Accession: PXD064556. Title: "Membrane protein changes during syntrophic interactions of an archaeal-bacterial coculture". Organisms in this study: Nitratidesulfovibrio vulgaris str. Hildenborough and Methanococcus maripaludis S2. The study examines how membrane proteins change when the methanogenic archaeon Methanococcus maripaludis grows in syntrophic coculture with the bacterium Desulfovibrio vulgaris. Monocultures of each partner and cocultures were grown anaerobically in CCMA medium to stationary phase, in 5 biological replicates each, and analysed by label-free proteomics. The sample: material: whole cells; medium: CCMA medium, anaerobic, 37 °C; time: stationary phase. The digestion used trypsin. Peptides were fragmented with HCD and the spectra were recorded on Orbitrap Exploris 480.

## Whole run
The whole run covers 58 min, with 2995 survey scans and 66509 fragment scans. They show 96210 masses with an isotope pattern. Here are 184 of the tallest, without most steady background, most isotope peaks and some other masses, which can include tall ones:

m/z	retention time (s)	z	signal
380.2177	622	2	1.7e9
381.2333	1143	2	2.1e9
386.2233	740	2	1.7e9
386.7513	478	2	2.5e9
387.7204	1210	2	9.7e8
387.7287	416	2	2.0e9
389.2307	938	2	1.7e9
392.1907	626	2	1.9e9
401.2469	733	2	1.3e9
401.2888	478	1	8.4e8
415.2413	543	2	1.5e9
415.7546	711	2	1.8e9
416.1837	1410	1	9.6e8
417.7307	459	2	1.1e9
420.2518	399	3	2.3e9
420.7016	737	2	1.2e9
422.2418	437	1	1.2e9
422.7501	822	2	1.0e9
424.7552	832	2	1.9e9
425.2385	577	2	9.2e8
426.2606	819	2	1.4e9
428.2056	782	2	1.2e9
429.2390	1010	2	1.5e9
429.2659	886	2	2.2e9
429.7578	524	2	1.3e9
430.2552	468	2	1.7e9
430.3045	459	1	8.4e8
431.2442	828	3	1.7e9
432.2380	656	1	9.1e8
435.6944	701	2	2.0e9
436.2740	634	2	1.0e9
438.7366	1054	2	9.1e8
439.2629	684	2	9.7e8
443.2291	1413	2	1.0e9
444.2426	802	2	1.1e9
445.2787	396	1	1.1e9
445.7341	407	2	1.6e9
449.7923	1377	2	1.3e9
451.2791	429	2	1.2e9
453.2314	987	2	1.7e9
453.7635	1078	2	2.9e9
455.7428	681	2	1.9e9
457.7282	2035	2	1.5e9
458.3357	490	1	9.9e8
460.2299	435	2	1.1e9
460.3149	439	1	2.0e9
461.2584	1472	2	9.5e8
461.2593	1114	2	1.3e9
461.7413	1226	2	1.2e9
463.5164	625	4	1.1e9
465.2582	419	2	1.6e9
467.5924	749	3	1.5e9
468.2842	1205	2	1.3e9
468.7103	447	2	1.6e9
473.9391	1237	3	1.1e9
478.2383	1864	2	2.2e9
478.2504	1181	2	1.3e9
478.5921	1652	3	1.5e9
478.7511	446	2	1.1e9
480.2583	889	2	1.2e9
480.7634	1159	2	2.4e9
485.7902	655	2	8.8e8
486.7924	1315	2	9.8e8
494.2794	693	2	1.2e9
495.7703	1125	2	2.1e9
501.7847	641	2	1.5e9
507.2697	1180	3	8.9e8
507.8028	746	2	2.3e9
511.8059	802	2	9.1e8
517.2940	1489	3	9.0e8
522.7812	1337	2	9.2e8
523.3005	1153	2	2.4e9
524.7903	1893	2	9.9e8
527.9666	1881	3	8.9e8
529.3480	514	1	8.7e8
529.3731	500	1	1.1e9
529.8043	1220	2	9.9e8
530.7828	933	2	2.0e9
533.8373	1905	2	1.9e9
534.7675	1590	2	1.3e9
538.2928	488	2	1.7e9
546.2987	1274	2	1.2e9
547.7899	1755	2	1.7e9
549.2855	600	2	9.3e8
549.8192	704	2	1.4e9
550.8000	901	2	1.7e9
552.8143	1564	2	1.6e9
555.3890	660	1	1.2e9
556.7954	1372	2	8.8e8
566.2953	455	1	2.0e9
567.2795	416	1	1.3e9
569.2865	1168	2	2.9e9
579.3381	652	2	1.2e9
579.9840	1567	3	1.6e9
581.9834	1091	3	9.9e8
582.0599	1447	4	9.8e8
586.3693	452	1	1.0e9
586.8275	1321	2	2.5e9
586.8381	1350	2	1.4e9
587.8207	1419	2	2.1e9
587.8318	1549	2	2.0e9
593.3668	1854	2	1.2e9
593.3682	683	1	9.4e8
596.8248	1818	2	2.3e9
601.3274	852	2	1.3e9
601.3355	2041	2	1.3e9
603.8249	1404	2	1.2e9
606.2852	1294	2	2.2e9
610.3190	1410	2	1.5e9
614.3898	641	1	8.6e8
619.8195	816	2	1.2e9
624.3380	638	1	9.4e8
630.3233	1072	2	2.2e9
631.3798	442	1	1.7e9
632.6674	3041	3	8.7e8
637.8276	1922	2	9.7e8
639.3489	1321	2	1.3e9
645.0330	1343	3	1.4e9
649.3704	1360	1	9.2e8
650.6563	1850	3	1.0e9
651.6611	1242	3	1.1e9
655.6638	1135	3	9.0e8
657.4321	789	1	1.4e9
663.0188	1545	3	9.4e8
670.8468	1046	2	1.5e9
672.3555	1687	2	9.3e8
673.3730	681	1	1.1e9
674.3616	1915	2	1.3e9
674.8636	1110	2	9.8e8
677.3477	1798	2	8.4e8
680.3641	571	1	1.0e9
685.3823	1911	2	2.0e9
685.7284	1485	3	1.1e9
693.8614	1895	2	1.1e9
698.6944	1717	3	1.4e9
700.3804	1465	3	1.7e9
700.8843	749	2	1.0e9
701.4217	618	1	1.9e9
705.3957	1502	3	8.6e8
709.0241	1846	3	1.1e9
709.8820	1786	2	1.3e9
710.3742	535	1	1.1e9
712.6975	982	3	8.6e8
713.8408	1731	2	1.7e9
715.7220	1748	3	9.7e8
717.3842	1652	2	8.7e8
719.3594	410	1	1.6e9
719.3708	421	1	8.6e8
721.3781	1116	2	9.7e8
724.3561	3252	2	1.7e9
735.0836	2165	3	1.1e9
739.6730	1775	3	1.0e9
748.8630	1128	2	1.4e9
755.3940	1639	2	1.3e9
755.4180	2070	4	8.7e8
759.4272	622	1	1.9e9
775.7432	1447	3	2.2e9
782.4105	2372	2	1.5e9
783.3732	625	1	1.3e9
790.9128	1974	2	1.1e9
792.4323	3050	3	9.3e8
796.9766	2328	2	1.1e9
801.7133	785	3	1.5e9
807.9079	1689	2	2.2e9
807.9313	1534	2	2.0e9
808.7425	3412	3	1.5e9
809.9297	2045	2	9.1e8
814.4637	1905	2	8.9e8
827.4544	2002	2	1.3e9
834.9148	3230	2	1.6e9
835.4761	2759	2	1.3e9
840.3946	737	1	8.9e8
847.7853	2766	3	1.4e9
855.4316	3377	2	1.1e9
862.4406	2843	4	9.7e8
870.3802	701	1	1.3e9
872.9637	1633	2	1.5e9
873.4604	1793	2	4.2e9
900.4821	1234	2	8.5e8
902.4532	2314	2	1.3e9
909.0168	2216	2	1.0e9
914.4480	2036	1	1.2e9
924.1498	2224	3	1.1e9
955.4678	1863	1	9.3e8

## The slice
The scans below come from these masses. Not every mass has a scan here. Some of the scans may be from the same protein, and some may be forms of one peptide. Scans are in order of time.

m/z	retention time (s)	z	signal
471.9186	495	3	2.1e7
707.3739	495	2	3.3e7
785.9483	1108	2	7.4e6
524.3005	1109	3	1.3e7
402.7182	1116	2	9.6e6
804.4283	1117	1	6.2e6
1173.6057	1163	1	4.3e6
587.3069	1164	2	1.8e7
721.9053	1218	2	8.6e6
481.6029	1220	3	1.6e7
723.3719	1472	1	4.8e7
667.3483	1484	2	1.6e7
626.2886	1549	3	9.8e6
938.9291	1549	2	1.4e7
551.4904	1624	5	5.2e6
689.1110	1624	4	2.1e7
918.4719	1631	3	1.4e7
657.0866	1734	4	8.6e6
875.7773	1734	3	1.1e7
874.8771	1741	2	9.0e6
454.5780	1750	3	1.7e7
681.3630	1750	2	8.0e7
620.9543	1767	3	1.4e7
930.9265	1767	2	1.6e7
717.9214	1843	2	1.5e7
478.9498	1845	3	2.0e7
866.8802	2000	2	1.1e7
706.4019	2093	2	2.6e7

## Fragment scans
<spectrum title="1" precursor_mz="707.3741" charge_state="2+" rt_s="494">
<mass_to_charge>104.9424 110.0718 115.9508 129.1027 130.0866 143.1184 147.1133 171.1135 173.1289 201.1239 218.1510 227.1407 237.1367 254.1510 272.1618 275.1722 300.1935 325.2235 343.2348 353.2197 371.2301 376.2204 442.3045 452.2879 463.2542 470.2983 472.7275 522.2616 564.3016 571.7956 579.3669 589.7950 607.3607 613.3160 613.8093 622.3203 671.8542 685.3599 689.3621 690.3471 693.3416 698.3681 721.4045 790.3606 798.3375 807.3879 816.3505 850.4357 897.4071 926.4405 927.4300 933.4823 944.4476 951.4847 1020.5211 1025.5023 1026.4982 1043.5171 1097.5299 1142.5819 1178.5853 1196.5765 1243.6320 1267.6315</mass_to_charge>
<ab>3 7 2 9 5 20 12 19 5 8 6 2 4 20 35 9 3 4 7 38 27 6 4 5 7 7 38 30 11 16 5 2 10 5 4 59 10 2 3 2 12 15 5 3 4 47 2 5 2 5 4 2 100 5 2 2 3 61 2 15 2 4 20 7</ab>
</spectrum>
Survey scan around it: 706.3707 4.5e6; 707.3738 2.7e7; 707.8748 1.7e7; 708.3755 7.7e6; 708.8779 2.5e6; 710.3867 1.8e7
Identified fragments:
147.1133  y1
218.1510  y2
275.1722  y3
376.2204  y4
463.2542  y5
564.3016  y6
693.3416  y7
807.3879  y8
944.4476  y9
472.7275  y9^2
1043.5171  y10
522.2616  y10^2
1142.5819  y11
571.7956  y11^2
1243.6320  y12
622.3203  y12^2
671.8542  y13^2
171.1135  b2
272.1618  b3
371.2301  b4
470.2983  b5
607.3607  b6
721.4045  b7
951.4847  b9
1267.6315  b13
129.1027  y1-18
130.0866  y1-17
201.1239  y2-17
790.3606  y8-17
926.4405  y9-18
1025.5023  y10-18
1026.4982  y10-17
613.3160  y12-18^2
613.8093  y12-17^2
254.1510  b3-18
353.2197  b4-18
452.2879  b5-18
933.4823  b9-18
1020.5211  b10-18
1178.5853  b12-18
589.7950  b12-18^2
143.1184  a2
343.2348  a4
442.3045  a5
579.3669  a6
698.3681  p-18^2
237.1367  int VH
300.1935  int VTV
110.0718  immonium H
Interpretation: AVTVVHNETSTGAK
Chance of being right: 99%
Other candidates: none
Source protein: Aspartate aminotransferase (aspC, Q6M080, Methanococcus maripaludis)

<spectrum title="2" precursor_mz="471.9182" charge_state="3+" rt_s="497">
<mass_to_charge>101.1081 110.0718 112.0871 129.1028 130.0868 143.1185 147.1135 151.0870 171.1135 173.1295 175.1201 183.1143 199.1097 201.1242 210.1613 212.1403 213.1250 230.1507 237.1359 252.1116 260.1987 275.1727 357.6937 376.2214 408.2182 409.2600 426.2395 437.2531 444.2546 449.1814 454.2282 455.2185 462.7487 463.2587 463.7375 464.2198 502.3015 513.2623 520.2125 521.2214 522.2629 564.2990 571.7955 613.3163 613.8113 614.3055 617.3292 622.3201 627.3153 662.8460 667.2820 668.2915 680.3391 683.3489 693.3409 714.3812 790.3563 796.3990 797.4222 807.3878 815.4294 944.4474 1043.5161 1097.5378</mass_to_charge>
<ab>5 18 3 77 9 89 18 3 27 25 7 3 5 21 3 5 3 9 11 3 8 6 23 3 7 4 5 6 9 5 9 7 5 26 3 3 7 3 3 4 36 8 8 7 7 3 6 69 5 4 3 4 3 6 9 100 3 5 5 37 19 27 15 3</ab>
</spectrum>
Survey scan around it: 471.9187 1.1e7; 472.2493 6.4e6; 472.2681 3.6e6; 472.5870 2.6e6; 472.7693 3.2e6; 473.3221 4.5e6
The same neutral mass as scan 1, at another charge and at about the same time. Shared peaks include that scan's y6, y7, y8, y9, y10, y10^2, y11^2 and y12^2.
Identified fragments:
147.1135  y1
275.1727  y3
376.2214  y4
564.2990  y6
693.3409  y7
807.3878  y8
944.4474  y9
1043.5161  y10
522.2629  y10^2
571.7955  y11^2
622.3201  y12^2
171.1135  b2
129.1028  y1-18
130.0868  y1-17
201.1242  y2-17
790.3563  y8-17
613.3163  y12-18^2
613.8113  y12-17^2
662.8460  y13-18^2
143.1185  a2
237.1359  int VH
252.1116  int HN
437.2531  int TVVH
101.1081  immonium K
110.0718  immonium H
Interpretation: AVTVVHNETSTGAK
Chance of being right: 99%
Other candidates: none
Source protein: Aspartate aminotransferase (aspC, Q6M080, Methanococcus maripaludis)
Another precursor seems to contribute: KTPDEVVR (2+, m/z 472.27): y1 175.1201, b2 230.1507, y4 502.3015, y5 617.3292, y6 714.3812, y7 815.4294

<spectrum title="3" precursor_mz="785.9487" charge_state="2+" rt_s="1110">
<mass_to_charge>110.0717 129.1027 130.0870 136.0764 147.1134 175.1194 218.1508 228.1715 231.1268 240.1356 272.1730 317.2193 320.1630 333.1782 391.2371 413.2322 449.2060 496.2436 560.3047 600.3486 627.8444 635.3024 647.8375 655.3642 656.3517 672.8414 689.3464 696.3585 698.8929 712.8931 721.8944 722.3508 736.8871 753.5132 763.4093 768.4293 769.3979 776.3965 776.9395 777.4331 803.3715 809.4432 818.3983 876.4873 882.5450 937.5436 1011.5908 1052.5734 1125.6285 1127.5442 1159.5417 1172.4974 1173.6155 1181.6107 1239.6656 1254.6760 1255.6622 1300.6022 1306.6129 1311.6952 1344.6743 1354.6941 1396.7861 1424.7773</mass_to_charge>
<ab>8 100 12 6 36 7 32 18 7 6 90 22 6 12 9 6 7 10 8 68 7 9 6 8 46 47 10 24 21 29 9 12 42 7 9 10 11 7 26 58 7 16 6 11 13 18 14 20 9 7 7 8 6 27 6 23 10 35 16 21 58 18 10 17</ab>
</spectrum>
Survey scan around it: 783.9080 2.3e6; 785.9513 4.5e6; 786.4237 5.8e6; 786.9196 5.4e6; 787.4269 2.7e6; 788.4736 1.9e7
Identified fragments:
147.1134  y1
317.2193  y3
560.3047  y5
689.3464  y6
818.3983  y7
1173.6155  y10
721.8944  y12^2
882.5450  b7
1011.5908  b8
1125.6285  b9
1254.6760  b10
627.8444  b10^2
1311.6952  b11
656.3517  b11^2
1424.7773  b12
712.8931  b12^2
129.1027  y1-18
130.0870  y1-17
647.8375  b11-17^2
1396.7861  a12
776.9395  p-18^2
777.4331  p-17^2
Interpretation: KLRELLEENEGIK
Chance of being right: 99%
Other candidates: none
Source protein: Aspartate aminotransferase (aspC, Q6M080, Methanococcus maripaludis)
Another precursor seems to contribute: VKYEDKISLYDAK (2+, m/z 786.42): y2 218.1508, b2 228.1715, y3 333.1782, b3 391.2371, y4 496.2436, b5 635.3024, y6 696.3585, y7 809.4432, b7 876.4873, y8 937.5436, y9 1052.5734, y10 1181.6107, b10 1239.6656, y11 1344.6743, b11 1354.6941

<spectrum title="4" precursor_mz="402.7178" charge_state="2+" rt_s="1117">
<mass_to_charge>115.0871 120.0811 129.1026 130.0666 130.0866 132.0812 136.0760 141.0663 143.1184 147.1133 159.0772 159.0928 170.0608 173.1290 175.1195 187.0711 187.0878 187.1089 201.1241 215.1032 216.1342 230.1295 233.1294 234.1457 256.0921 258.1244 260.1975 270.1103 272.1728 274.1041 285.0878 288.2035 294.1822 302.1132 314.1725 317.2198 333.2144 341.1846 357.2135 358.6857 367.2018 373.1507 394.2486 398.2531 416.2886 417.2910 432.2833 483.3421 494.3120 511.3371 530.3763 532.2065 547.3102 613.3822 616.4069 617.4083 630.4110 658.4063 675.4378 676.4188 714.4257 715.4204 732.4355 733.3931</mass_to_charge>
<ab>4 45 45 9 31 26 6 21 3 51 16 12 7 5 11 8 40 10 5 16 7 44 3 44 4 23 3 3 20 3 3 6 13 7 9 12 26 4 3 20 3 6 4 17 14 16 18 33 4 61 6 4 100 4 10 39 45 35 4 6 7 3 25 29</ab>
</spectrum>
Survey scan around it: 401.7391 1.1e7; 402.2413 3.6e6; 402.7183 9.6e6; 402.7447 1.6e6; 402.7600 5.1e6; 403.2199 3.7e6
Identified fragments:
147.1133  y1
234.1457  y2
333.2144  y3
432.2833  y4
547.3102  y5
733.3931  y6
367.2018  y6^2
258.1244  b2
373.1507  b3
129.1026  y1-18
130.0866  y1-17
216.1342  y2-18
358.6857  y6-17^2
230.1295  a2
314.1725  int DVV
159.0928  immonium W
Interpretation: AWDVVSK
Chance of being right: 99%
Other candidates: none
Source protein: Aspartate aminotransferase (aspC, Q6M080, Methanococcus maripaludis)
Another precursor seems to contribute: ADSLVGLK (2+, m/z 401.74): b2 187.0711, y2 260.1975, b3 274.1041, y3 317.2198, y4 416.2886, y6 616.4069

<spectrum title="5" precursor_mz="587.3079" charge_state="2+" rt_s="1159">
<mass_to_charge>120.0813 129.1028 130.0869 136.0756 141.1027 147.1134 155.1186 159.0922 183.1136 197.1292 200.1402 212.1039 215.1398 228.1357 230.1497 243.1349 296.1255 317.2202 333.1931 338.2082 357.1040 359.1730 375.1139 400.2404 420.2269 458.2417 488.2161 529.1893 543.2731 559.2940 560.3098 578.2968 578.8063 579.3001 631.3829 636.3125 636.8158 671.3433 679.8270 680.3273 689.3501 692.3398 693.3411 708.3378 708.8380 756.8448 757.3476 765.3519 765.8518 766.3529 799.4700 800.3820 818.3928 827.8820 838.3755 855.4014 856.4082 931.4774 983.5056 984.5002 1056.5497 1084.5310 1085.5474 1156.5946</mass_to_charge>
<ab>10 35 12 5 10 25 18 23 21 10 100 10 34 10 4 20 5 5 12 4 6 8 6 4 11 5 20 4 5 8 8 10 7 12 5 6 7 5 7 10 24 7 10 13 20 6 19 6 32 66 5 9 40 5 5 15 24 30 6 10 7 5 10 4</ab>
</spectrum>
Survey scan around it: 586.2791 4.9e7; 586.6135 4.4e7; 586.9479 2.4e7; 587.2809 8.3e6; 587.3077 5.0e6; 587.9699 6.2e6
Against scan 3, this peptide measures about 397.28 Da lighter. The peaks in common include scan 3's y1, y3, y5, y6 and y7.
Identified fragments:
147.1134  y1
317.2202  y3
560.3098  y5
689.3501  y6
818.3928  y7
931.4774  y8
243.1349  b2
129.1028  y1-18
130.0869  y1-17
671.3433  y6-18
800.3820  y7-18
338.2082  b3-18
215.1398  a2
578.2968  p-18^2
Interpretation: ELLEENEGIK
Chance of being right: 99%
Other candidates: none
Source protein: Aspartate aminotransferase (aspC, Q6M080, Methanococcus maripaludis)

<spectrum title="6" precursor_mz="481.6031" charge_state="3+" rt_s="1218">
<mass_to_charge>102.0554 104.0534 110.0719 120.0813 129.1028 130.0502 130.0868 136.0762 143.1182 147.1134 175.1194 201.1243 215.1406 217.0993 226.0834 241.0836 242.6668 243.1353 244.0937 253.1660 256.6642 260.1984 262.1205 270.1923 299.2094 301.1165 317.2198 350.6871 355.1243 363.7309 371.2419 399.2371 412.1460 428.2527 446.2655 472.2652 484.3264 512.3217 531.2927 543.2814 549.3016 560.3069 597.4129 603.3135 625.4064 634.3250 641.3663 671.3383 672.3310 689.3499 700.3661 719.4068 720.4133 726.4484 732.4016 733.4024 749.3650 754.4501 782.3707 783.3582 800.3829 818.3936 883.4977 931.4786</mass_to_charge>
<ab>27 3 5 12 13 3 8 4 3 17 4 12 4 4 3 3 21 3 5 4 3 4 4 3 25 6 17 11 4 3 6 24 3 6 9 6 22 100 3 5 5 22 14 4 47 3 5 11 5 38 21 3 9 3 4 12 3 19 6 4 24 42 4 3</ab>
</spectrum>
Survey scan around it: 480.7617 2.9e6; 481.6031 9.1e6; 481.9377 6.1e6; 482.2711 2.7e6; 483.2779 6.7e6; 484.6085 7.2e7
Relative to scan 3, this peptide measures about 128.10 Da lighter. Shared peaks include scan 3's y1, y3, y5, y6 and y7. Shifted by that mass: that scan's b7 to 754.4501 (b6 here), b8 to 883.4977 (b7 here).
Identified fragments:
147.1134  y1
260.1984  y2
317.2198  y3
446.2655  y4
560.3069  y5
689.3499  y6
818.3936  y7
931.4786  y8
270.1923  b2
399.2371  b3
512.3217  b4
256.6642  b4^2
625.4064  b5
754.4501  b6
883.4977  b7
129.1028  y1-18
130.0868  y1-17
299.2094  y3-18
428.2527  y4-18
543.2814  y5-17
671.3383  y6-18
800.3829  y7-18
253.1660  b2-17
371.2419  a3
484.3264  a4
597.4129  a5
215.1406  int EL-28
226.0834  int EN-18
243.1353  int EL
244.0937  int EN
301.1165  int NEG
102.0554  immonium E
Interpretation: LRELLEENEGIK
Chance of being right: 99%
Other candidates: none
Source protein: Aspartate aminotransferase (aspC, Q6M080, Methanococcus maripaludis)

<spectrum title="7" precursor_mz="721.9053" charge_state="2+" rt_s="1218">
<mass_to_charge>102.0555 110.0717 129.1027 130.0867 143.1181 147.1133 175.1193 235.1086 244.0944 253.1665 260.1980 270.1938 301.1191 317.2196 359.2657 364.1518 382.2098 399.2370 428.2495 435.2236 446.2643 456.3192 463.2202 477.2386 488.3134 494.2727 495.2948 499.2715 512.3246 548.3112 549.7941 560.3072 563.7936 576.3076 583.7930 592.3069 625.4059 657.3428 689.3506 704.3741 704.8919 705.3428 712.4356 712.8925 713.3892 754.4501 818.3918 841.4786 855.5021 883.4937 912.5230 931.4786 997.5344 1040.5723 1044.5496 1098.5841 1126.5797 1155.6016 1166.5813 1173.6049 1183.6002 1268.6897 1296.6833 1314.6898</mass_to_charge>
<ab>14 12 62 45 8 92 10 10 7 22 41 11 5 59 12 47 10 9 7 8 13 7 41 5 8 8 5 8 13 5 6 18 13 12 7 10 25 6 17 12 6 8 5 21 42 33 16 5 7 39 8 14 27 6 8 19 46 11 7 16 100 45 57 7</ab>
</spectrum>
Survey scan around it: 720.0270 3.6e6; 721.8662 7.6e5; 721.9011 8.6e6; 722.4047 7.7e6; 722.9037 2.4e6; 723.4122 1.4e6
Same neutral mass as scan 6, at another charge and at about the same time. The peaks in common include that scan's y1, y2, y3, y4, y5, y6, y7 and y8.
Identified fragments:
147.1133  y1
260.1980  y2
317.2196  y3
446.2643  y4
560.3072  y5
689.3506  y6
818.3918  y7
931.4786  y8
1173.6049  y10
270.1938  b2
399.2370  b3
512.3246  b4
625.4059  b5
754.4501  b6
883.4937  b7
997.5344  b8
499.2715  b8^2
1126.5797  b9
563.7936  b9^2
1183.6002  b10
592.3069  b10^2
1296.6833  b11
129.1027  y1-18
130.0867  y1-17
428.2495  y4-18
1155.6016  y10-18
253.1665  b2-17
382.2098  b3-17
495.2948  b4-17
1166.5813  b10-17
583.7930  b10-17^2
855.5021  a7
1098.5841  a9
1268.6897  a11
712.8925  p-18^2
713.3892  p-17^2
244.0944  int EN
102.0555  immonium E
Interpretation: LRELLEENEGIK
Chance of being right: 90%
Other candidates: none
Source protein: Aspartate aminotransferase (aspC, Q6M080, Methanococcus maripaludis)
Another precursor seems to contribute: MTGIQAEGAQPIVK (2+, m/z 721.89): y3 359.2657, y4 456.3192, y7 712.4356, y8 841.4786, y9 912.5230, y10 1040.5723

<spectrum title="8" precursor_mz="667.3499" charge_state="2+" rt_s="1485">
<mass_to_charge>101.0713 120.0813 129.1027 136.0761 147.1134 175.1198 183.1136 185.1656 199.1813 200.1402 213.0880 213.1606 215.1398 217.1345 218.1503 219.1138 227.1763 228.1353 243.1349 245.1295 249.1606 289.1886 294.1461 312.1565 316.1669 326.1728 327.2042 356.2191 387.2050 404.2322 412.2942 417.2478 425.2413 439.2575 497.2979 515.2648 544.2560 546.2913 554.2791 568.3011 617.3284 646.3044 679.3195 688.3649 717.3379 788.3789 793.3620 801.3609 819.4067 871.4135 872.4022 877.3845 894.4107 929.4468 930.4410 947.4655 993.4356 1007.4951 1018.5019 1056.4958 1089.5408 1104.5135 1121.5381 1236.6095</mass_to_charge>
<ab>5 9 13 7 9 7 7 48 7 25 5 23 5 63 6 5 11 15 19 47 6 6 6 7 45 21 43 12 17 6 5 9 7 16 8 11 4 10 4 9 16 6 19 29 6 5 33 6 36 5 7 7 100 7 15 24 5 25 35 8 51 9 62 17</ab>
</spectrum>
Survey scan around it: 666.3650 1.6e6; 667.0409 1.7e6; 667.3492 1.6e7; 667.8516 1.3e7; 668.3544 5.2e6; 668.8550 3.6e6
Identified fragments:
175.1198  y1
679.3195  y6
793.3620  y7
894.4107  y8
1007.4951  y9
1121.5381  y10
213.1606  b2
327.2042  b3
877.3845  y8-17
1104.5135  y10-17
185.1656  a2
120.0813  immonium F
Interpretation: VINITNGNFGER
Chance of being right: 99%
Other candidates: none
Source protein: Aspartate aminotransferase (aspC, Q6M080, Methanococcus maripaludis)

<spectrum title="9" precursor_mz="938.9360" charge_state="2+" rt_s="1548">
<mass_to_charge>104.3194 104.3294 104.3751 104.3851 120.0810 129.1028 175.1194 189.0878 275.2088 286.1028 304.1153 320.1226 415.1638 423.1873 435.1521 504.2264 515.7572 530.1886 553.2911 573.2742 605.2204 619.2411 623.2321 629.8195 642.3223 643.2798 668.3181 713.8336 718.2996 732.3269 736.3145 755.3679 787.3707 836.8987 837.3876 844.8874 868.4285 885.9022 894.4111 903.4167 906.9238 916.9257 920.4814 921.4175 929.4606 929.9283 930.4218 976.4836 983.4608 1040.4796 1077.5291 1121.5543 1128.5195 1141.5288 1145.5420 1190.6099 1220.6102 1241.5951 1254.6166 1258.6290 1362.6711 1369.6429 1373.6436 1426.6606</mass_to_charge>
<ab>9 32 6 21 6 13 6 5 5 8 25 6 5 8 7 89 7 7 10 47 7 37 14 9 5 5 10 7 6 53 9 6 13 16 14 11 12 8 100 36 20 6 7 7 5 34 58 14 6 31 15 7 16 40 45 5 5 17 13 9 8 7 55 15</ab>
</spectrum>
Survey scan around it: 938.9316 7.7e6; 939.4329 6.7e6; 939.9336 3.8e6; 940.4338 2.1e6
Identified fragments:
275.2088  y2
553.2911  y4
668.3181  y5
868.4285  y7
983.4608  y8
1040.4796  y9
1141.5288  y10
1254.6166  y11
1369.6429  y12
1426.6606  y13
713.8336  y13^2
787.3707  y14^2
844.8874  y15^2
189.0878  b2
304.1153  b3
623.2321  b6
736.3145  b7
129.1028  y1-18
976.4836  y9-64
1077.5291  y10-64
1190.6099  y11-64
1362.6711  y13-64
755.3679  y14-64^2
286.1028  b3-18
605.2204  b6-18
718.2996  b7-18
906.9238  p-64^2
929.9283  p-18^2
930.4218  p-17^2
435.1521  int DFGD
120.0810  immonium F
Interpretation: TSDFGDLTGDTVDMM[Oxidation]KK
Chance of being right: 45%
Other candidates: TSDFGDLTGDTVDM[Oxidation]MKK [40%]
Too few site-determining ions to place the modification firmly.
Source protein: Aspartate aminotransferase (aspC, Q6M080, Methanococcus maripaludis)

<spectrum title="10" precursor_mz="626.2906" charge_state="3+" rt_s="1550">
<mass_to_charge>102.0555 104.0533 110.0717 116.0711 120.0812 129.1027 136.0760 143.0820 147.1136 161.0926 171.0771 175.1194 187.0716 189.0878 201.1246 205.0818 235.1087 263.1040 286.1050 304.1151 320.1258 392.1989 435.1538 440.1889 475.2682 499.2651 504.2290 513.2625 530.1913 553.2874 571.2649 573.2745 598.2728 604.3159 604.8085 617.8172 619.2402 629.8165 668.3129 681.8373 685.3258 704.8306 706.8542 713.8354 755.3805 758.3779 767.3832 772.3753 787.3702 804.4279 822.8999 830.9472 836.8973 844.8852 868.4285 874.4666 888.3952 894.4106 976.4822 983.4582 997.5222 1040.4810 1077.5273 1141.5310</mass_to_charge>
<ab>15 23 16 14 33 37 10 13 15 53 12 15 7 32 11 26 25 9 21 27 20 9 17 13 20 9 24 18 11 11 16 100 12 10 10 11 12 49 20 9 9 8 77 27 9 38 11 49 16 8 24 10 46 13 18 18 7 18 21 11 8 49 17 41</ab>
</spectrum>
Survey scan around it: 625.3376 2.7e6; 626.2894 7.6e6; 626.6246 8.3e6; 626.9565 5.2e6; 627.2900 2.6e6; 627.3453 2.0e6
Identified fragments:
147.1136  y1
553.2874  y4
668.3129  y5
767.3832  y6
868.4285  y7
983.4582  y8
1040.4810  y9
1141.5310  y10
571.2649  y10^2
685.3258  y12^2
713.8354  y13^2
787.3702  y14^2
844.8852  y15^2
888.3952  y16^2
189.0878  b2
304.1151  b3
129.1027  y1-18
604.3159  y5-64
804.4279  y7-64
976.4822  y9-64
1077.5273  y10-64
681.8373  y13-64^2
704.8306  y13-18^2
171.0771  b2-18
286.1050  b3-18
161.0926  a2
320.1258  int DFG
435.1538  int DFGD
104.0533  immonium M
120.0812  immonium F
Interpretation: TSDFGDLTGDTVDMM[Oxidation]KK
Chance of being right: 50%
Other candidates: TSDFGDLTGDTVDM[Oxidation]MKK [40%]
Too few site-determining ions to place the modification firmly.
Source protein: Aspartate aminotransferase (aspC, Q6M080, Methanococcus maripaludis)

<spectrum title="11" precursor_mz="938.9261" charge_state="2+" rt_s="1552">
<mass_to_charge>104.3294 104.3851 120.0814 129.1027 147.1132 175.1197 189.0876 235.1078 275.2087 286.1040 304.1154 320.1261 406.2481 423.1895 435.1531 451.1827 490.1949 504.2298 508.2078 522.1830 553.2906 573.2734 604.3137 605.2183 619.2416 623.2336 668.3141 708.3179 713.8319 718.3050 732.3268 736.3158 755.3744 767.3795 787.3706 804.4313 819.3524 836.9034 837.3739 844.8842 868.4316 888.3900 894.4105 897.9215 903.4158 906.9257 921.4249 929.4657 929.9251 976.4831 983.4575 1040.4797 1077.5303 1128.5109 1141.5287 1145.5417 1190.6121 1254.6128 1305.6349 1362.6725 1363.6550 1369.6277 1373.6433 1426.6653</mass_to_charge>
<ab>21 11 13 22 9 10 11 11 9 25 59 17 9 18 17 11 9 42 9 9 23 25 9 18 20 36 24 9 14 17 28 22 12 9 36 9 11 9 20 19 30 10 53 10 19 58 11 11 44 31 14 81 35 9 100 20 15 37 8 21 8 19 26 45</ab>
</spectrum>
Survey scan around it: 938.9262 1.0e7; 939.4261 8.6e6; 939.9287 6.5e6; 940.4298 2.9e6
Identified fragments:
147.1132  y1
275.2087  y2
406.2481  y3
553.2906  y4
668.3141  y5
767.3795  y6
868.4316  y7
983.4575  y8
1040.4797  y9
1141.5287  y10
1254.6128  y11
1369.6277  y12
1426.6653  y13
713.8319  y13^2
787.3706  y14^2
844.8842  y15^2
888.3900  y16^2
189.0876  b2
304.1154  b3
451.1827  b4
508.2078  b5
623.2336  b6
736.3158  b7
837.3739  b8
129.1027  y1-18
604.3137  y5-64
804.4313  y7-64
976.4831  y9-64
1077.5303  y10-64
1190.6121  y11-64
1305.6349  y12-64
755.3744  y14-64^2
286.1040  b3-18
490.1949  b5-18
605.2183  b6-18
718.3050  b7-18
819.3524  b8-18
423.1895  a4
906.9257  p-64^2
929.9251  p-18^2
320.1261  int DFG
435.1531  int DFGD
120.0814  immonium F
Interpretation: TSDFGDLTGDTVDM[Oxidation]MKK
Chance of being right: 85%
Other candidates: TSDFGDLTGDTVDMM[Oxidation]KK [15%]
Too few site-determining ions to place the modification firmly.
Source protein: Aspartate aminotransferase (aspC, Q6M080, Methanococcus maripaludis)

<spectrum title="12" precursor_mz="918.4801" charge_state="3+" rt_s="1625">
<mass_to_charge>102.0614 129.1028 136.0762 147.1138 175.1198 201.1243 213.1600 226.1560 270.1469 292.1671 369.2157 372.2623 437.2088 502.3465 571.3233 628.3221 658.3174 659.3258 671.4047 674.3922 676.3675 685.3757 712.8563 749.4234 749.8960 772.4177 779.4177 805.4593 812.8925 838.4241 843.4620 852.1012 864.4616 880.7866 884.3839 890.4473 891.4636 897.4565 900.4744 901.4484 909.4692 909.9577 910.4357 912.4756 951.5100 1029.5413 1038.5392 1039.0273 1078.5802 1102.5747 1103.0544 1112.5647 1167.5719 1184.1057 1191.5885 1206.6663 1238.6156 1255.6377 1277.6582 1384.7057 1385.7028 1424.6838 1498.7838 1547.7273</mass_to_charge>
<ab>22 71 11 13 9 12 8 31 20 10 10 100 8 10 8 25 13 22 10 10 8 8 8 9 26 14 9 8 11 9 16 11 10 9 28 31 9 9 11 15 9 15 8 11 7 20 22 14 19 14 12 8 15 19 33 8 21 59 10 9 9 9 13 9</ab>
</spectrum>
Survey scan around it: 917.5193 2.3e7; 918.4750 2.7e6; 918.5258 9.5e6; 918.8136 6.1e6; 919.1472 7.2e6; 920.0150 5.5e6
Identified fragments:
147.1138  y1
372.2623  y3
843.4620  y8
1029.5413  y9
1255.6377  y11
628.3221  y11^2
838.4241  y14^2
1102.5747  y19^2
1184.1057  y20^2
880.7866  y23^3
201.1243  b2
749.4234  b7
1078.5802  b10
685.3757  b12^2
1498.7838  b13
749.8960  b13^2
1191.5885  b21^2
129.1028  y1-18
1238.6156  y11-17
270.1469  b3-18
369.2157  b4-18
676.3675  b12-18^2
912.4756  p-18^3
226.1560  int PK
292.1671  int YK
136.0762  immonium Y
Interpretation: ISSVYKADTIKYEPEWGDLADPKK
Chance of being right: 99%
Other candidates: none
Source protein: Aspartate aminotransferase (aspC, Q6M080, Methanococcus maripaludis)
Another precursor seems to contribute: LVEAWAESTAHAVEAPR (2+, m/z 918.97): y1 175.1198, b2 213.1600, y5 571.3233, y7 779.4177, y9 951.5100, y10 1038.5392

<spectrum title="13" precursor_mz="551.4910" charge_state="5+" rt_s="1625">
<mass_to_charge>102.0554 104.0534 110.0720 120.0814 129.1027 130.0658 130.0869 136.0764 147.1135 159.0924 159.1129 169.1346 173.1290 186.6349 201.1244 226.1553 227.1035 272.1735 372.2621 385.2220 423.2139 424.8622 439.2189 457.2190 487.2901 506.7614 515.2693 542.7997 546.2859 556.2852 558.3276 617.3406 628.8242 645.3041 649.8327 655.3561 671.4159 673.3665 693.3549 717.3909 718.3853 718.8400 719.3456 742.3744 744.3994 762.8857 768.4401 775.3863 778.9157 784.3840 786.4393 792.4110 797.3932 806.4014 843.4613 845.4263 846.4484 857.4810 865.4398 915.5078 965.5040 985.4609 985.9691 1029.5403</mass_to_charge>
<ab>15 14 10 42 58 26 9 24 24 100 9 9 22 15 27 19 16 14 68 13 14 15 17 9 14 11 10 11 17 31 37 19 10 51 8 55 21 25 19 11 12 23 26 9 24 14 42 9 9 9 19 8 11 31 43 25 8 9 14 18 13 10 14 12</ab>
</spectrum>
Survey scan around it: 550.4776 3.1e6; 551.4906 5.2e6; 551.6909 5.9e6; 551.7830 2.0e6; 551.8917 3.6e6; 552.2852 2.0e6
Same neutral mass as scan 12, in a different charge state and at about the same time. Recurring here: that scan's b2, y1, y3, y8 and y9.
Identified fragments:
147.1135  y1
372.2621  y3
186.6349  y3^2
487.2901  y4
558.3276  y5
671.4159  y6
786.4393  y7
843.4613  y8
1029.5403  y9
515.2693  y9^2
201.1244  b2
965.5040  b9
129.1027  y1-18
130.0869  y1-17
506.7614  y9-17^2
173.1290  a2
102.0554  immonium E
136.0764  immonium Y
159.0924  immonium W
Interpretation: ISSVYKADTIKYEPEWGDLADPKK
Chance of being right: 90%
Other candidates: none
Source protein: Aspartate aminotransferase (aspC, Q6M080, Methanococcus maripaludis)
Another precursor seems to contribute: NRADVVLFWGSNPMHAHPR (4+, m/z 551.78): y2 272.1735, b4 457.2190, b5 556.2852, b6 655.3561, b7 768.4401, y7 845.4263, b8 915.5078

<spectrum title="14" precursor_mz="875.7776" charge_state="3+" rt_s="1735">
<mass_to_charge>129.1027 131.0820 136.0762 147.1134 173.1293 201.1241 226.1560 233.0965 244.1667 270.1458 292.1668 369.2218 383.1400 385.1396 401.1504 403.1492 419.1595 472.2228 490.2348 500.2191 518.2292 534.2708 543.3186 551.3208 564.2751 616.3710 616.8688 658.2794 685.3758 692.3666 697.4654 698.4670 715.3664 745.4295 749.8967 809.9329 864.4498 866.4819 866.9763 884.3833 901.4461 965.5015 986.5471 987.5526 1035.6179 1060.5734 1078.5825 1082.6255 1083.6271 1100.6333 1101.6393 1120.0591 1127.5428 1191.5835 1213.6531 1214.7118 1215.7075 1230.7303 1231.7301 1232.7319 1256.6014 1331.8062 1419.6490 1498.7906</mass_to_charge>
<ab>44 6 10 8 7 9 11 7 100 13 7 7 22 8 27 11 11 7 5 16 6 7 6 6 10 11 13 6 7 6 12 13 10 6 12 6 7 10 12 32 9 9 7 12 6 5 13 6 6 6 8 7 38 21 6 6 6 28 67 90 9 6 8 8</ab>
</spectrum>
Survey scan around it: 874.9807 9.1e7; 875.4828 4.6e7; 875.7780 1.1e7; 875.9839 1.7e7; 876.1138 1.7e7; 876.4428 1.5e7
Relative to scan 12, the neutral mass is about 128.11 Da lighter. Recurring here: that scan's b2, b10, b12^2, b13, b13^2, b21^2 and y1. Shifted by that mass, divided by the ion's charge: that scan's y8 to 715.3664 (y7 here), y9 to 901.4461 (y8 here), y11 to 1127.5428 (y10 here), y11^2 to 564.2751 (y10^2 here), y20^2 to 1120.0591 (y19^2 here).
Identified fragments:
147.1134  y1
244.1667  y2
543.3186  y5
715.3664  y7
901.4461  y8
1127.5428  y10
564.2751  y10^2
1419.6490  y12
1120.0591  y19^2
201.1241  b2
864.4498  b8
965.5015  b9
1078.5825  b10
685.3758  b12^2
1498.7906  b13
749.8967  b13^2
1191.5835  b21^2
129.1027  y1-18
226.1560  y2-18
270.1458  b3-18
1060.5734  b10-18
173.1293  a2
472.2228  int WGDL
136.0762  immonium Y
Interpretation: ISSVYKADTIKYEPEWGDLADPK
Chance of being right: 99%
Other candidates: none
Source protein: Aspartate aminotransferase (aspC, Q6M080, Methanococcus maripaludis)
Another precursor seems to contribute: EMGTVPVAEHPLNKLI (2+, m/z 874.48): b4 419.1595, b5 518.2292, y6 697.4654, y11 1230.7303

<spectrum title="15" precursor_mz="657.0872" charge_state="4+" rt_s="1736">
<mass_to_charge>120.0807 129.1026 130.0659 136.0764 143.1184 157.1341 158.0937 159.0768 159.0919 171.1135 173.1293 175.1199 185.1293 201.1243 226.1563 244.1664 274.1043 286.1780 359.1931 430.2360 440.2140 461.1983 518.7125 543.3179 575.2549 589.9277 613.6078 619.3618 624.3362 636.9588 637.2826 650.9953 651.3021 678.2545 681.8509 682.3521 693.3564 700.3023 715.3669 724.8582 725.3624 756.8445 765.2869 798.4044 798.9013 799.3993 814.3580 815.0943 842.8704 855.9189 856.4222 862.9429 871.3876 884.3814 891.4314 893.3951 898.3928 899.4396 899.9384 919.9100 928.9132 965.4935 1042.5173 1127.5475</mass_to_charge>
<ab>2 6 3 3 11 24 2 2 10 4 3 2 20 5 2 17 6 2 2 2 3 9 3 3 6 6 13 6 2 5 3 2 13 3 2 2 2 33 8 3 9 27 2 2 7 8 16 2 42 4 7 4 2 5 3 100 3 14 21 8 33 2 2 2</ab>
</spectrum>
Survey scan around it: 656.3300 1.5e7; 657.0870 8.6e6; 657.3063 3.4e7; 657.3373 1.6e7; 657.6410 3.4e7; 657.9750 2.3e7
Same neutral mass as scan 14, at another charge and at about the same time. The peaks in common include scan 14's b2, b9, y2, y5, y7 and y10.
Identified fragments:
244.1664  y2
359.1931  y3
430.2360  y4
543.3179  y5
715.3669  y7
1127.5475  y10
201.1243  b2
965.4935  b9
862.9429  b15^2
129.1026  y1-18
226.1563  y2-18
173.1293  a2
136.0764  immonium Y
159.0919  immonium W
Interpretation: ISSVYKADTIKYEPEWGDLADPK
Chance of being right: 90%
Other candidates: none
Source protein: Aspartate aminotransferase (aspC, Q6M080, Methanococcus maripaludis)

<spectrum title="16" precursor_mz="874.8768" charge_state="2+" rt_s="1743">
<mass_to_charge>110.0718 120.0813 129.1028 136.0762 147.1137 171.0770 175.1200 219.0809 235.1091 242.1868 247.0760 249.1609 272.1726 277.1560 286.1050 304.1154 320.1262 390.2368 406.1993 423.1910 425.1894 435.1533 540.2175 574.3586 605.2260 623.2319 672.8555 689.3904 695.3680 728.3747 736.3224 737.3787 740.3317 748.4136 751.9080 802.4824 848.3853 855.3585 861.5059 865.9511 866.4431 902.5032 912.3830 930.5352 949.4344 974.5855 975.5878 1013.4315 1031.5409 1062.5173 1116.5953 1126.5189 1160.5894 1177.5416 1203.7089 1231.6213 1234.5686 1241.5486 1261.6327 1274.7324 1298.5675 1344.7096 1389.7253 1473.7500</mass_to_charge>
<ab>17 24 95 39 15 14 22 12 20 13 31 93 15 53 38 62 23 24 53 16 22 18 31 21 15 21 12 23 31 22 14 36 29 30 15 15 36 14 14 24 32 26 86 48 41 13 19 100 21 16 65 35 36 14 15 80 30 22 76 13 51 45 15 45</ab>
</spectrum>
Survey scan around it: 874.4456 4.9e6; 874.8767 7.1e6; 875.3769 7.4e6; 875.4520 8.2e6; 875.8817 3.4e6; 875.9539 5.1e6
Compared with scan 11, this peptide measures about 128.10 Da lighter. The peaks in common include scan 11's b3, b6, b7 and y1. Moved by the same mass: that scan's y4 to 425.1894 (y3 here), y5 to 540.2175 (y4 here), y7 to 740.3317 (y6 here), y8 to 855.3585 (y7 here), y9 to 912.3830 (y8 here).
Identified fragments:
147.1137  y1
425.1894  y3
540.2175  y4
740.3317  y6
855.3585  y7
912.3830  y8
1013.4315  y9
1126.5189  y10
1241.5486  y11
1298.5675  y12
304.1154  b3
623.2319  b6
736.3224  b7
129.1028  y1-18
848.3853  y8-64
949.4344  y9-64
1062.5173  y10-64
1177.5416  y11-64
1234.5686  y12-64
171.0770  b2-18
286.1050  b3-18
605.2260  b6-18
320.1262  int DFG
435.1533  int DFGD
120.0813  immonium F
Interpretation: TSDFGDLTGDTVDM[Oxidation]MK
Chance of being right: 50%
Other candidates: TSDFGDLTGDTVDMM[Oxidation]K [50%]
Too few site-determining ions to place the modification firmly.
Source protein: Aspartate aminotransferase (aspC, Q6M080, Methanococcus maripaludis)
Another precursor seems to contribute: YIELDGEGAIDAIKDK (2+, m/z 875.45): b2 277.1560, y3 390.2368, b3 406.1993, y5 574.3586, y6 689.3904, y9 930.5352, y11 1116.5953, y12 1231.6213, y13 1344.7096, y14 1473.7500

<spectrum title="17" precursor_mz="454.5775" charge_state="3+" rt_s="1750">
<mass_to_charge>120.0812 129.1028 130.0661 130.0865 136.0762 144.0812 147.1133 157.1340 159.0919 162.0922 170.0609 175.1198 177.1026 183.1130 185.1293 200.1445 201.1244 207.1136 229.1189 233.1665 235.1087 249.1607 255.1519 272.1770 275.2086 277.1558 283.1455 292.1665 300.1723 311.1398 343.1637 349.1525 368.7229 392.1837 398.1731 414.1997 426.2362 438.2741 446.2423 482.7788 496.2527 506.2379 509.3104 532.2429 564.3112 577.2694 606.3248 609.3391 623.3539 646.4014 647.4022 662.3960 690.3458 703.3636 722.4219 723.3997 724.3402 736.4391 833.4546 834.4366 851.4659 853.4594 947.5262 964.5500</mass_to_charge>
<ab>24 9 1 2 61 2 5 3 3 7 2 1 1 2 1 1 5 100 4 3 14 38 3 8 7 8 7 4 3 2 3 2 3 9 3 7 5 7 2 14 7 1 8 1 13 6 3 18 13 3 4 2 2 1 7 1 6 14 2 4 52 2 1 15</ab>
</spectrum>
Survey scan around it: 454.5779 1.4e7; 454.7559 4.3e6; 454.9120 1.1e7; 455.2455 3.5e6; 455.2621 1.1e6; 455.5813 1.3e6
Identified fragments:
147.1133  y1
275.2086  y2
438.2741  y3
509.3104  y4
623.3539  y5
736.4391  y6
368.7229  y6^2
851.4659  y7
426.2362  y7^2
964.5500  y8
482.7788  y8^2
564.3112  y9^2
235.1087  b2
398.1731  b3
129.1028  y1-18
130.0865  y1-17
606.3248  y5-17
833.4546  y7-18
834.4366  y7-17
947.5262  y8-17
207.1136  a2
201.1244  int LD-28
229.1189  int LD
249.1607  int YL-28
277.1558  int YL
283.1455  int FY-28
292.1665  int YK
311.1398  int FY
343.1637  int DLN
349.1525  int NAY
392.1837  int YLD
414.1997  int DLNA
120.0812  immonium F
136.0762  immonium Y
Interpretation: SFYLDLNAYKK
Chance of being right: 99%
Other candidates: none
Source protein: Aspartate aminotransferase (aspC, Q6M080, Methanococcus maripaludis)

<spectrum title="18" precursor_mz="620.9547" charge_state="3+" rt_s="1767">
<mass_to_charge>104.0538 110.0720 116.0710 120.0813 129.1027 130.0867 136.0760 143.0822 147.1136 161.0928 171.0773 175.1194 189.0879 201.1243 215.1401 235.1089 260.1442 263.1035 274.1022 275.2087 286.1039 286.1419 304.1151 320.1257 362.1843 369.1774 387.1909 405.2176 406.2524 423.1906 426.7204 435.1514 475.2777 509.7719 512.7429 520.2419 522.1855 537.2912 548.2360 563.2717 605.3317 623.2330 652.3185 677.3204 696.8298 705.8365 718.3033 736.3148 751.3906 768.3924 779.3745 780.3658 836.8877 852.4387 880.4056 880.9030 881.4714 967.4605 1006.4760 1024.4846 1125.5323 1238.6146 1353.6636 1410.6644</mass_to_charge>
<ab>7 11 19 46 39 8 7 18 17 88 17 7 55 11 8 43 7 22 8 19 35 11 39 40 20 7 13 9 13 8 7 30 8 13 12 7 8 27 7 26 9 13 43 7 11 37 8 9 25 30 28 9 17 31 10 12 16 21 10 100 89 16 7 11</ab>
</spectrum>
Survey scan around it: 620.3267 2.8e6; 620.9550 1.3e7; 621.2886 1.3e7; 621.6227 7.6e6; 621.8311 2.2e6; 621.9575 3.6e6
Against scan 11, this peptide measures about 16.00 Da lighter. The peaks in common include scan 11's b2, b3, b6, b7, y1, y2 and y3. Moved by the same mass: that scan's y4 to 537.2912, y5 to 652.3185, y6 to 751.3906, y7 to 852.4387, y8 to 967.4605.
Identified fragments:
147.1136  y1
275.2087  y2
406.2524  y3
537.2912  y4
652.3185  y5
751.3906  y6
852.4387  y7
426.7204  y7^2
967.4605  y8
1024.4846  y9
512.7429  y9^2
1125.5323  y10
563.2717  y10^2
1238.6146  y11
1353.6636  y12
677.3204  y12^2
1410.6644  y13
705.8365  y13^2
779.3745  y14^2
836.8877  y15^2
880.4056  y16^2
189.0879  b2
304.1151  b3
623.2330  b6
736.3148  b7
129.1027  y1-18
130.0867  y1-17
1006.4760  y9-18
696.8298  y13-18^2
171.0773  b2-18
286.1039  b3-18
718.3033  b7-18
161.0928  a2
201.1243  int TV
215.1401  int LT
235.1089  int DF-28
260.1442  int MK
263.1035  int DF
274.1022  int TGD
286.1419  int GDL
320.1257  int DFG
387.1909  int GDLT
435.1514  int DFGD
104.0538  immonium M
120.0813  immonium F
880.9030  y16^2 13C
Interpretation: TSDFGDLTGDTVDMMKK
Chance of being right: 99%
Other candidates: none
Source protein: Aspartate aminotransferase (aspC, Q6M080, Methanococcus maripaludis)

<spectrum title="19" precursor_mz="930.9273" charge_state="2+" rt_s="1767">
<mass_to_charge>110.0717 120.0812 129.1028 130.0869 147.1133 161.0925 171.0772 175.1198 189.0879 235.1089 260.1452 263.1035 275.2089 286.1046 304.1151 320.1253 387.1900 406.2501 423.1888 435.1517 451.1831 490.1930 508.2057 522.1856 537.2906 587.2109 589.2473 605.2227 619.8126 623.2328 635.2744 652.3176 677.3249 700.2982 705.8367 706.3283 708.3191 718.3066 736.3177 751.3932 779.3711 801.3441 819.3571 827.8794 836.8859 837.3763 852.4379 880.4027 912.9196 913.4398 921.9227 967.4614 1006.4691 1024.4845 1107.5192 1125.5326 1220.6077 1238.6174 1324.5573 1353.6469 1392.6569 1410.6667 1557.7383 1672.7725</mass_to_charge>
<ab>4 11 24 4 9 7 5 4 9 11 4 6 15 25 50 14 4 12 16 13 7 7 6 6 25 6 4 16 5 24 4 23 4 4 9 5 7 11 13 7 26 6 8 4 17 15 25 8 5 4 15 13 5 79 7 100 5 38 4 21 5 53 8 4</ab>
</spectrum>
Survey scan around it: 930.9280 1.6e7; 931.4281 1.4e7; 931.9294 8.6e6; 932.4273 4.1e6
The same neutral mass as scan 18, at another charge and at about the same time. Shared peaks include that scan's y11, y12, y12^2, y13, y13^2, y14^2, y15^2 and y16^2.
Identified fragments:
147.1133  y1
275.2089  y2
406.2501  y3
537.2906  y4
652.3176  y5
751.3932  y6
852.4379  y7
967.4614  y8
1024.4845  y9
1125.5326  y10
1238.6174  y11
619.8126  y11^2
1353.6469  y12
677.3249  y12^2
1410.6667  y13
705.8367  y13^2
1557.7383  y14
779.3711  y14^2
1672.7725  y15
836.8859  y15^2
880.4027  y16^2
189.0879  b2
304.1151  b3
451.1831  b4
508.2057  b5
623.2328  b6
736.3177  b7
1324.5573  b13
129.1028  y1-18
130.0869  y1-17
1006.4691  y9-18
1107.5192  y10-18
1220.6077  y11-18
1392.6569  y13-18
827.8794  y15-18^2
171.0772  b2-18
286.1046  b3-18
490.1930  b5-18
605.2227  b6-18
718.3066  b7-18
819.3571  b8-18
161.0925  a2
423.1888  a4
708.3191  a7
921.9227  p-18^2
235.1089  int DF-28
260.1452  int MK
263.1035  int DF
320.1253  int DFG
387.1900  int GDLT
435.1517  int DFGD
120.0812  immonium F
Interpretation: TSDFGDLTGDTVDMMKK
Chance of being right: 99%
Other candidates: none
Source protein: Aspartate aminotransferase (aspC, Q6M080, Methanococcus maripaludis)

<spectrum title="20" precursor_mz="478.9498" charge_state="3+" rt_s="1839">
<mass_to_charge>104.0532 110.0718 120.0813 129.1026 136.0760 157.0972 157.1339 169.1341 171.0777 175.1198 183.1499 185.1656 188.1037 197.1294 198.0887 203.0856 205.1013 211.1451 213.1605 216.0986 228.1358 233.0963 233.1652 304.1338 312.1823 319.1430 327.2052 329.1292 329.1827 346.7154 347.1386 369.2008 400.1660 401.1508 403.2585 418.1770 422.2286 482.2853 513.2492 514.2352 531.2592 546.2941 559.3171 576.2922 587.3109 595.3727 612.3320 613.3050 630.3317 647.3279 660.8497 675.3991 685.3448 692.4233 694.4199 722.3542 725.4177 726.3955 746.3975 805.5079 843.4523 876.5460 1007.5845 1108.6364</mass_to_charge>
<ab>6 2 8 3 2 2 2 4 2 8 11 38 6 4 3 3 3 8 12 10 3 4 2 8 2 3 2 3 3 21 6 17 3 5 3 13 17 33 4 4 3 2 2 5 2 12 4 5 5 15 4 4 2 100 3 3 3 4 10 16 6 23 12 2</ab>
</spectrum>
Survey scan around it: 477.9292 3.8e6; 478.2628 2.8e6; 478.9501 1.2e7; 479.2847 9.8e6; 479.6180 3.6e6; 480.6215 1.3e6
Identified fragments:
175.1198  y1
312.1823  y2
369.2008  y3
482.2853  y4
595.3727  y5
692.4233  y6
346.7154  y6^2
805.5079  y7
403.2585  y7^2
876.5460  y8
1007.5845  y9
1108.6364  y10
213.1605  b2
327.2052  b3
630.3317  b6
675.3991  y6-17
613.3050  b6-17
726.3955  b7-17
185.1656  a2
183.1499  int LP-28
188.1037  int NT-28
198.0887  int NT-18
203.0856  int MA
205.1013  int TM-28
211.1451  int LP
216.0986  int NT
228.1358  int LN
233.0963  int TM
304.1338  int TMA
329.1292  int NTM-18
329.1827  int LNT
347.1386  int NTM
418.1770  int NTMA
104.0532  immonium M
110.0718  immonium H
Interpretation: VLNTMALPIIGHR
Chance of being right: 99%
Other candidates: none
Source protein: Aspartate aminotransferase (aspC, Q6M080, Methanococcus maripaludis)

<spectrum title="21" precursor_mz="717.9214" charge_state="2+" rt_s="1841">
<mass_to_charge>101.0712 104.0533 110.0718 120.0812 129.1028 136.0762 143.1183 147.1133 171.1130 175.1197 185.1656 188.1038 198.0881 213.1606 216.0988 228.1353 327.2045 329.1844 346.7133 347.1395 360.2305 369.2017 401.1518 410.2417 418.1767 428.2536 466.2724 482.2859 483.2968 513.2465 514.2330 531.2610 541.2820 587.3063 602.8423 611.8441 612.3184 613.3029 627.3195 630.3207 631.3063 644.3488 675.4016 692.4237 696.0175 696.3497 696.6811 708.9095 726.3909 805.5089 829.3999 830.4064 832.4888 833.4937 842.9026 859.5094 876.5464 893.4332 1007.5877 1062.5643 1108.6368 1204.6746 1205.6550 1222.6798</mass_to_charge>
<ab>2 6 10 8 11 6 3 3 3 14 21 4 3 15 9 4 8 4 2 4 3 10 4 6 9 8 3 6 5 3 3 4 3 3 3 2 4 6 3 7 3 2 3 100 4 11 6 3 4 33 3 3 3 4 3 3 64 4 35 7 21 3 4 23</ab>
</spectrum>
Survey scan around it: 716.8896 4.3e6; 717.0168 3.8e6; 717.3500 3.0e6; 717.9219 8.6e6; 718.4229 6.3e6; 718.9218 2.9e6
The same neutral mass as scan 20, in a different charge state and at about the same time. The peaks in common include scan 20's y3, y4, y6, y6^2, y7, y8, y9 and y10.
Identified fragments:
175.1197  y1
369.2017  y3
482.2859  y4
692.4237  y6
346.7133  y6^2
805.5089  y7
876.5464  y8
1007.5877  y9
1108.6368  y10
1222.6798  y11
611.8441  y11^2
213.1606  b2
327.2045  b3
428.2536  b4
675.4016  y6-17
1204.6746  y11-18
1205.6550  y11-17
602.8423  y11-18^2
410.2417  b4-18
541.2820  b5-18
612.3184  b6-18
613.3029  b6-17
726.3909  b7-17
185.1656  a2
708.9095  p-18^2
143.1183  int IG-28
171.1130  int IG
188.1038  int NT-28
198.0881  int NT-18
216.0988  int NT
228.1353  int LN
329.1844  int LNT
347.1395  int NTM
418.1767  int NTMA
104.0533  immonium M
110.0718  immonium H
Interpretation: VLNTMALPIIGHR
Chance of being right: 99%
Other candidates: none
Source protein: Aspartate aminotransferase (aspC, Q6M080, Methanococcus maripaludis)

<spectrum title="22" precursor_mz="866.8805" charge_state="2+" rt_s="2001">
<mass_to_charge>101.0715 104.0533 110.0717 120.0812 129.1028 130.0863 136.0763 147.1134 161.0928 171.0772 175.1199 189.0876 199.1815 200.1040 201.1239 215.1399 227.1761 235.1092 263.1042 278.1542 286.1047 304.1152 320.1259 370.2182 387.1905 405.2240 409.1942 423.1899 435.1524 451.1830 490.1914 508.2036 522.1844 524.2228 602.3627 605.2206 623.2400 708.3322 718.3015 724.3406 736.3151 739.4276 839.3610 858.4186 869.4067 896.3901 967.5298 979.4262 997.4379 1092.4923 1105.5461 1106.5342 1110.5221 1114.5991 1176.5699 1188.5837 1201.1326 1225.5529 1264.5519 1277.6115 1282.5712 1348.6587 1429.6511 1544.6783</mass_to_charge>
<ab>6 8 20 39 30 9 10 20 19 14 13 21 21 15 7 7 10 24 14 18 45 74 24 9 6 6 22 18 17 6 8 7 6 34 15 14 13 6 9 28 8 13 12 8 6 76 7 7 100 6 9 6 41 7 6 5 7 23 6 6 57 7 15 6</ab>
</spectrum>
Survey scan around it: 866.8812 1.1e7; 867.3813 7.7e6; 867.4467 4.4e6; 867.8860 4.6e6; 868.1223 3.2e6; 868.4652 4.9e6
Compared with scan 19, this peptide measures about 128.09 Da lighter. Recurring here: scan 19's b2, b3, b4, b5, b7 and y1. Moved by the same mass: that scan's y3 to 278.1542 (y2 here), y4 to 409.1942 (y3 here), y5 to 524.2228 (y4 here), y7 to 724.3406 (y6 here), y8 to 839.3610 (y7 here).
Identified fragments:
147.1134  y1
278.1542  y2
409.1942  y3
524.2228  y4
724.3406  y6
839.3610  y7
896.3901  y8
997.4379  y9
1110.5221  y10
1225.5529  y11
1282.5712  y12
1429.6511  y13
1544.6783  y14
189.0876  b2
304.1152  b3
451.1830  b4
508.2036  b5
736.3151  b7
129.1028  y1-18
130.0863  y1-17
979.4262  y9-18
1264.5519  y12-18
171.0772  b2-18
286.1047  b3-18
490.1914  b5-18
605.2206  b6-18
718.3015  b7-18
161.0928  a2
423.1899  a4
201.1239  int TV
215.1399  int LT
235.1092  int DF-28
263.1042  int DF
320.1259  int DFG
387.1905  int GDLT
435.1524  int DFGD
104.0533  immonium M
120.0812  immonium F
Interpretation: TSDFGDLTGDTVDMMK
Chance of being right: 99%
Other candidates: none
Source protein: Aspartate aminotransferase (aspC, Q6M080, Methanococcus maripaludis)
Another precursor seems to contribute: AQDNFVLRDEVQAFDLHGTAVVR (3+, m/z 867.45): y1 175.1199, b2 200.1040, y6 602.3627, y7 739.4276, y9 967.5298, y10 1114.5991

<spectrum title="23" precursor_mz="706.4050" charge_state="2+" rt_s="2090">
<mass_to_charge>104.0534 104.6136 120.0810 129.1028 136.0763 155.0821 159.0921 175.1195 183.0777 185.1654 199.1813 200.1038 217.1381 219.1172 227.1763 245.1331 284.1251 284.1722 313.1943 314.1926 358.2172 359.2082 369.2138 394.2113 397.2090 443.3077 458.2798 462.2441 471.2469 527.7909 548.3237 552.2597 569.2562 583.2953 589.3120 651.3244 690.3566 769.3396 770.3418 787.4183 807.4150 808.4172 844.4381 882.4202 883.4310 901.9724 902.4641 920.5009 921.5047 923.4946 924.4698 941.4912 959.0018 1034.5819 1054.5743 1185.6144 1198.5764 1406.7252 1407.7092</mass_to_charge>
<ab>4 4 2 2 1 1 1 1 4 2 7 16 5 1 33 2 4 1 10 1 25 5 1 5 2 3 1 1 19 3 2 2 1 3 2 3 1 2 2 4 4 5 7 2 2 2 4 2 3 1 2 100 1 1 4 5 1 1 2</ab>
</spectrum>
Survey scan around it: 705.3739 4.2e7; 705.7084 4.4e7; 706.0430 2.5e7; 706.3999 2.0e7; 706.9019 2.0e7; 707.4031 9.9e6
Identified fragments:
175.1195  y1
359.2082  y3
589.3120  y5
690.3566  y6
787.4183  y7
394.2113  y7^2
844.4381  y8
941.4912  y9
471.2469  y9^2
1054.5743  y10
527.7909  y10^2
1185.6144  y11
227.1763  b2
358.2172  b3
924.4698  y9-17
462.2441  y9-18^2
199.1813  a2
155.0821  int PG
217.1381  int LM-28
245.1331  int LM
583.2953  int PGPTMV
104.0534  immonium M
Interpretation: LLMIPGPTMVPSR
Chance of being right: 90%
Other candidates: none
Source protein: Aspartate aminotransferase (aspC, Q6M080, Methanococcus maripaludis)

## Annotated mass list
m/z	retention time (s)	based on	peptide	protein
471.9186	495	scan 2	AVTVVHNETSTGAK	aspC
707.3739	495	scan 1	AVTVVHNETSTGAK	aspC
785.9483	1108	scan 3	KLRELLEENEGIK	aspC
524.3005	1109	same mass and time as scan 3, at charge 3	KLRELLEENEGIK	aspC
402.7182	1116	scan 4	AWDVVSK	aspC
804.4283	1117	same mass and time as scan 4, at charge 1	AWDVVSK	aspC
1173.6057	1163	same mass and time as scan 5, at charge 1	ELLEENEGIK	aspC
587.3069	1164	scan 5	ELLEENEGIK	aspC
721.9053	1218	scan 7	LRELLEENEGIK	aspC
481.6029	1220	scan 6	LRELLEENEGIK	aspC
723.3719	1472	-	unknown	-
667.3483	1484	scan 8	VINITNGNFGER	aspC
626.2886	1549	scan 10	TSDFGDLTGDTVDMM[Oxidation]KK (site uncertain)	aspC
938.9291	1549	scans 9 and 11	TSDFGDLTGDTVDM[Oxidation]MKK (site uncertain)	aspC
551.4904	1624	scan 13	ISSVYKADTIKYEPEWGDLADPKK	aspC
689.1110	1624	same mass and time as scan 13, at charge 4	ISSVYKADTIKYEPEWGDLADPKK	aspC
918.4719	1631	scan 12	ISSVYKADTIKYEPEWGDLADPKK	aspC
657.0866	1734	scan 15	ISSVYKADTIKYEPEWGDLADPK	aspC
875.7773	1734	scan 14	ISSVYKADTIKYEPEWGDLADPK	aspC
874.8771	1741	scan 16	TSDFGDLTGDTVDM[Oxidation]MK (site uncertain)	aspC
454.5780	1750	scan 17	SFYLDLNAYKK	aspC
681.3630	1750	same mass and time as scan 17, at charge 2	SFYLDLNAYKK	aspC
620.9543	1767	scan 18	TSDFGDLTGDTVDMMKK	aspC
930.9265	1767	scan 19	TSDFGDLTGDTVDMMKK	aspC
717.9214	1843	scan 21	VLNTMALPIIGHR	aspC
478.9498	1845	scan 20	VLNTMALPIIGHR	aspC
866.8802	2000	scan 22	TSDFGDLTGDTVDMMK	aspC
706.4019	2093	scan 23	LLMIPGPTMVPSR	aspC

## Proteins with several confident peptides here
- Scans 1, 2, 3, 4, 5, 6, 7, 8, 9, 10, 11, 12, 13, 14, 15, 16, 17, 18, 19, 20, 21, 22 and 23: 13 peptides of Aspartate aminotransferase (aspC, Q6M080, Methanococcus maripaludis). These scans cover residues 9-51, 84-95, 99-148, 211-217 and 222-232 of its 382 residues.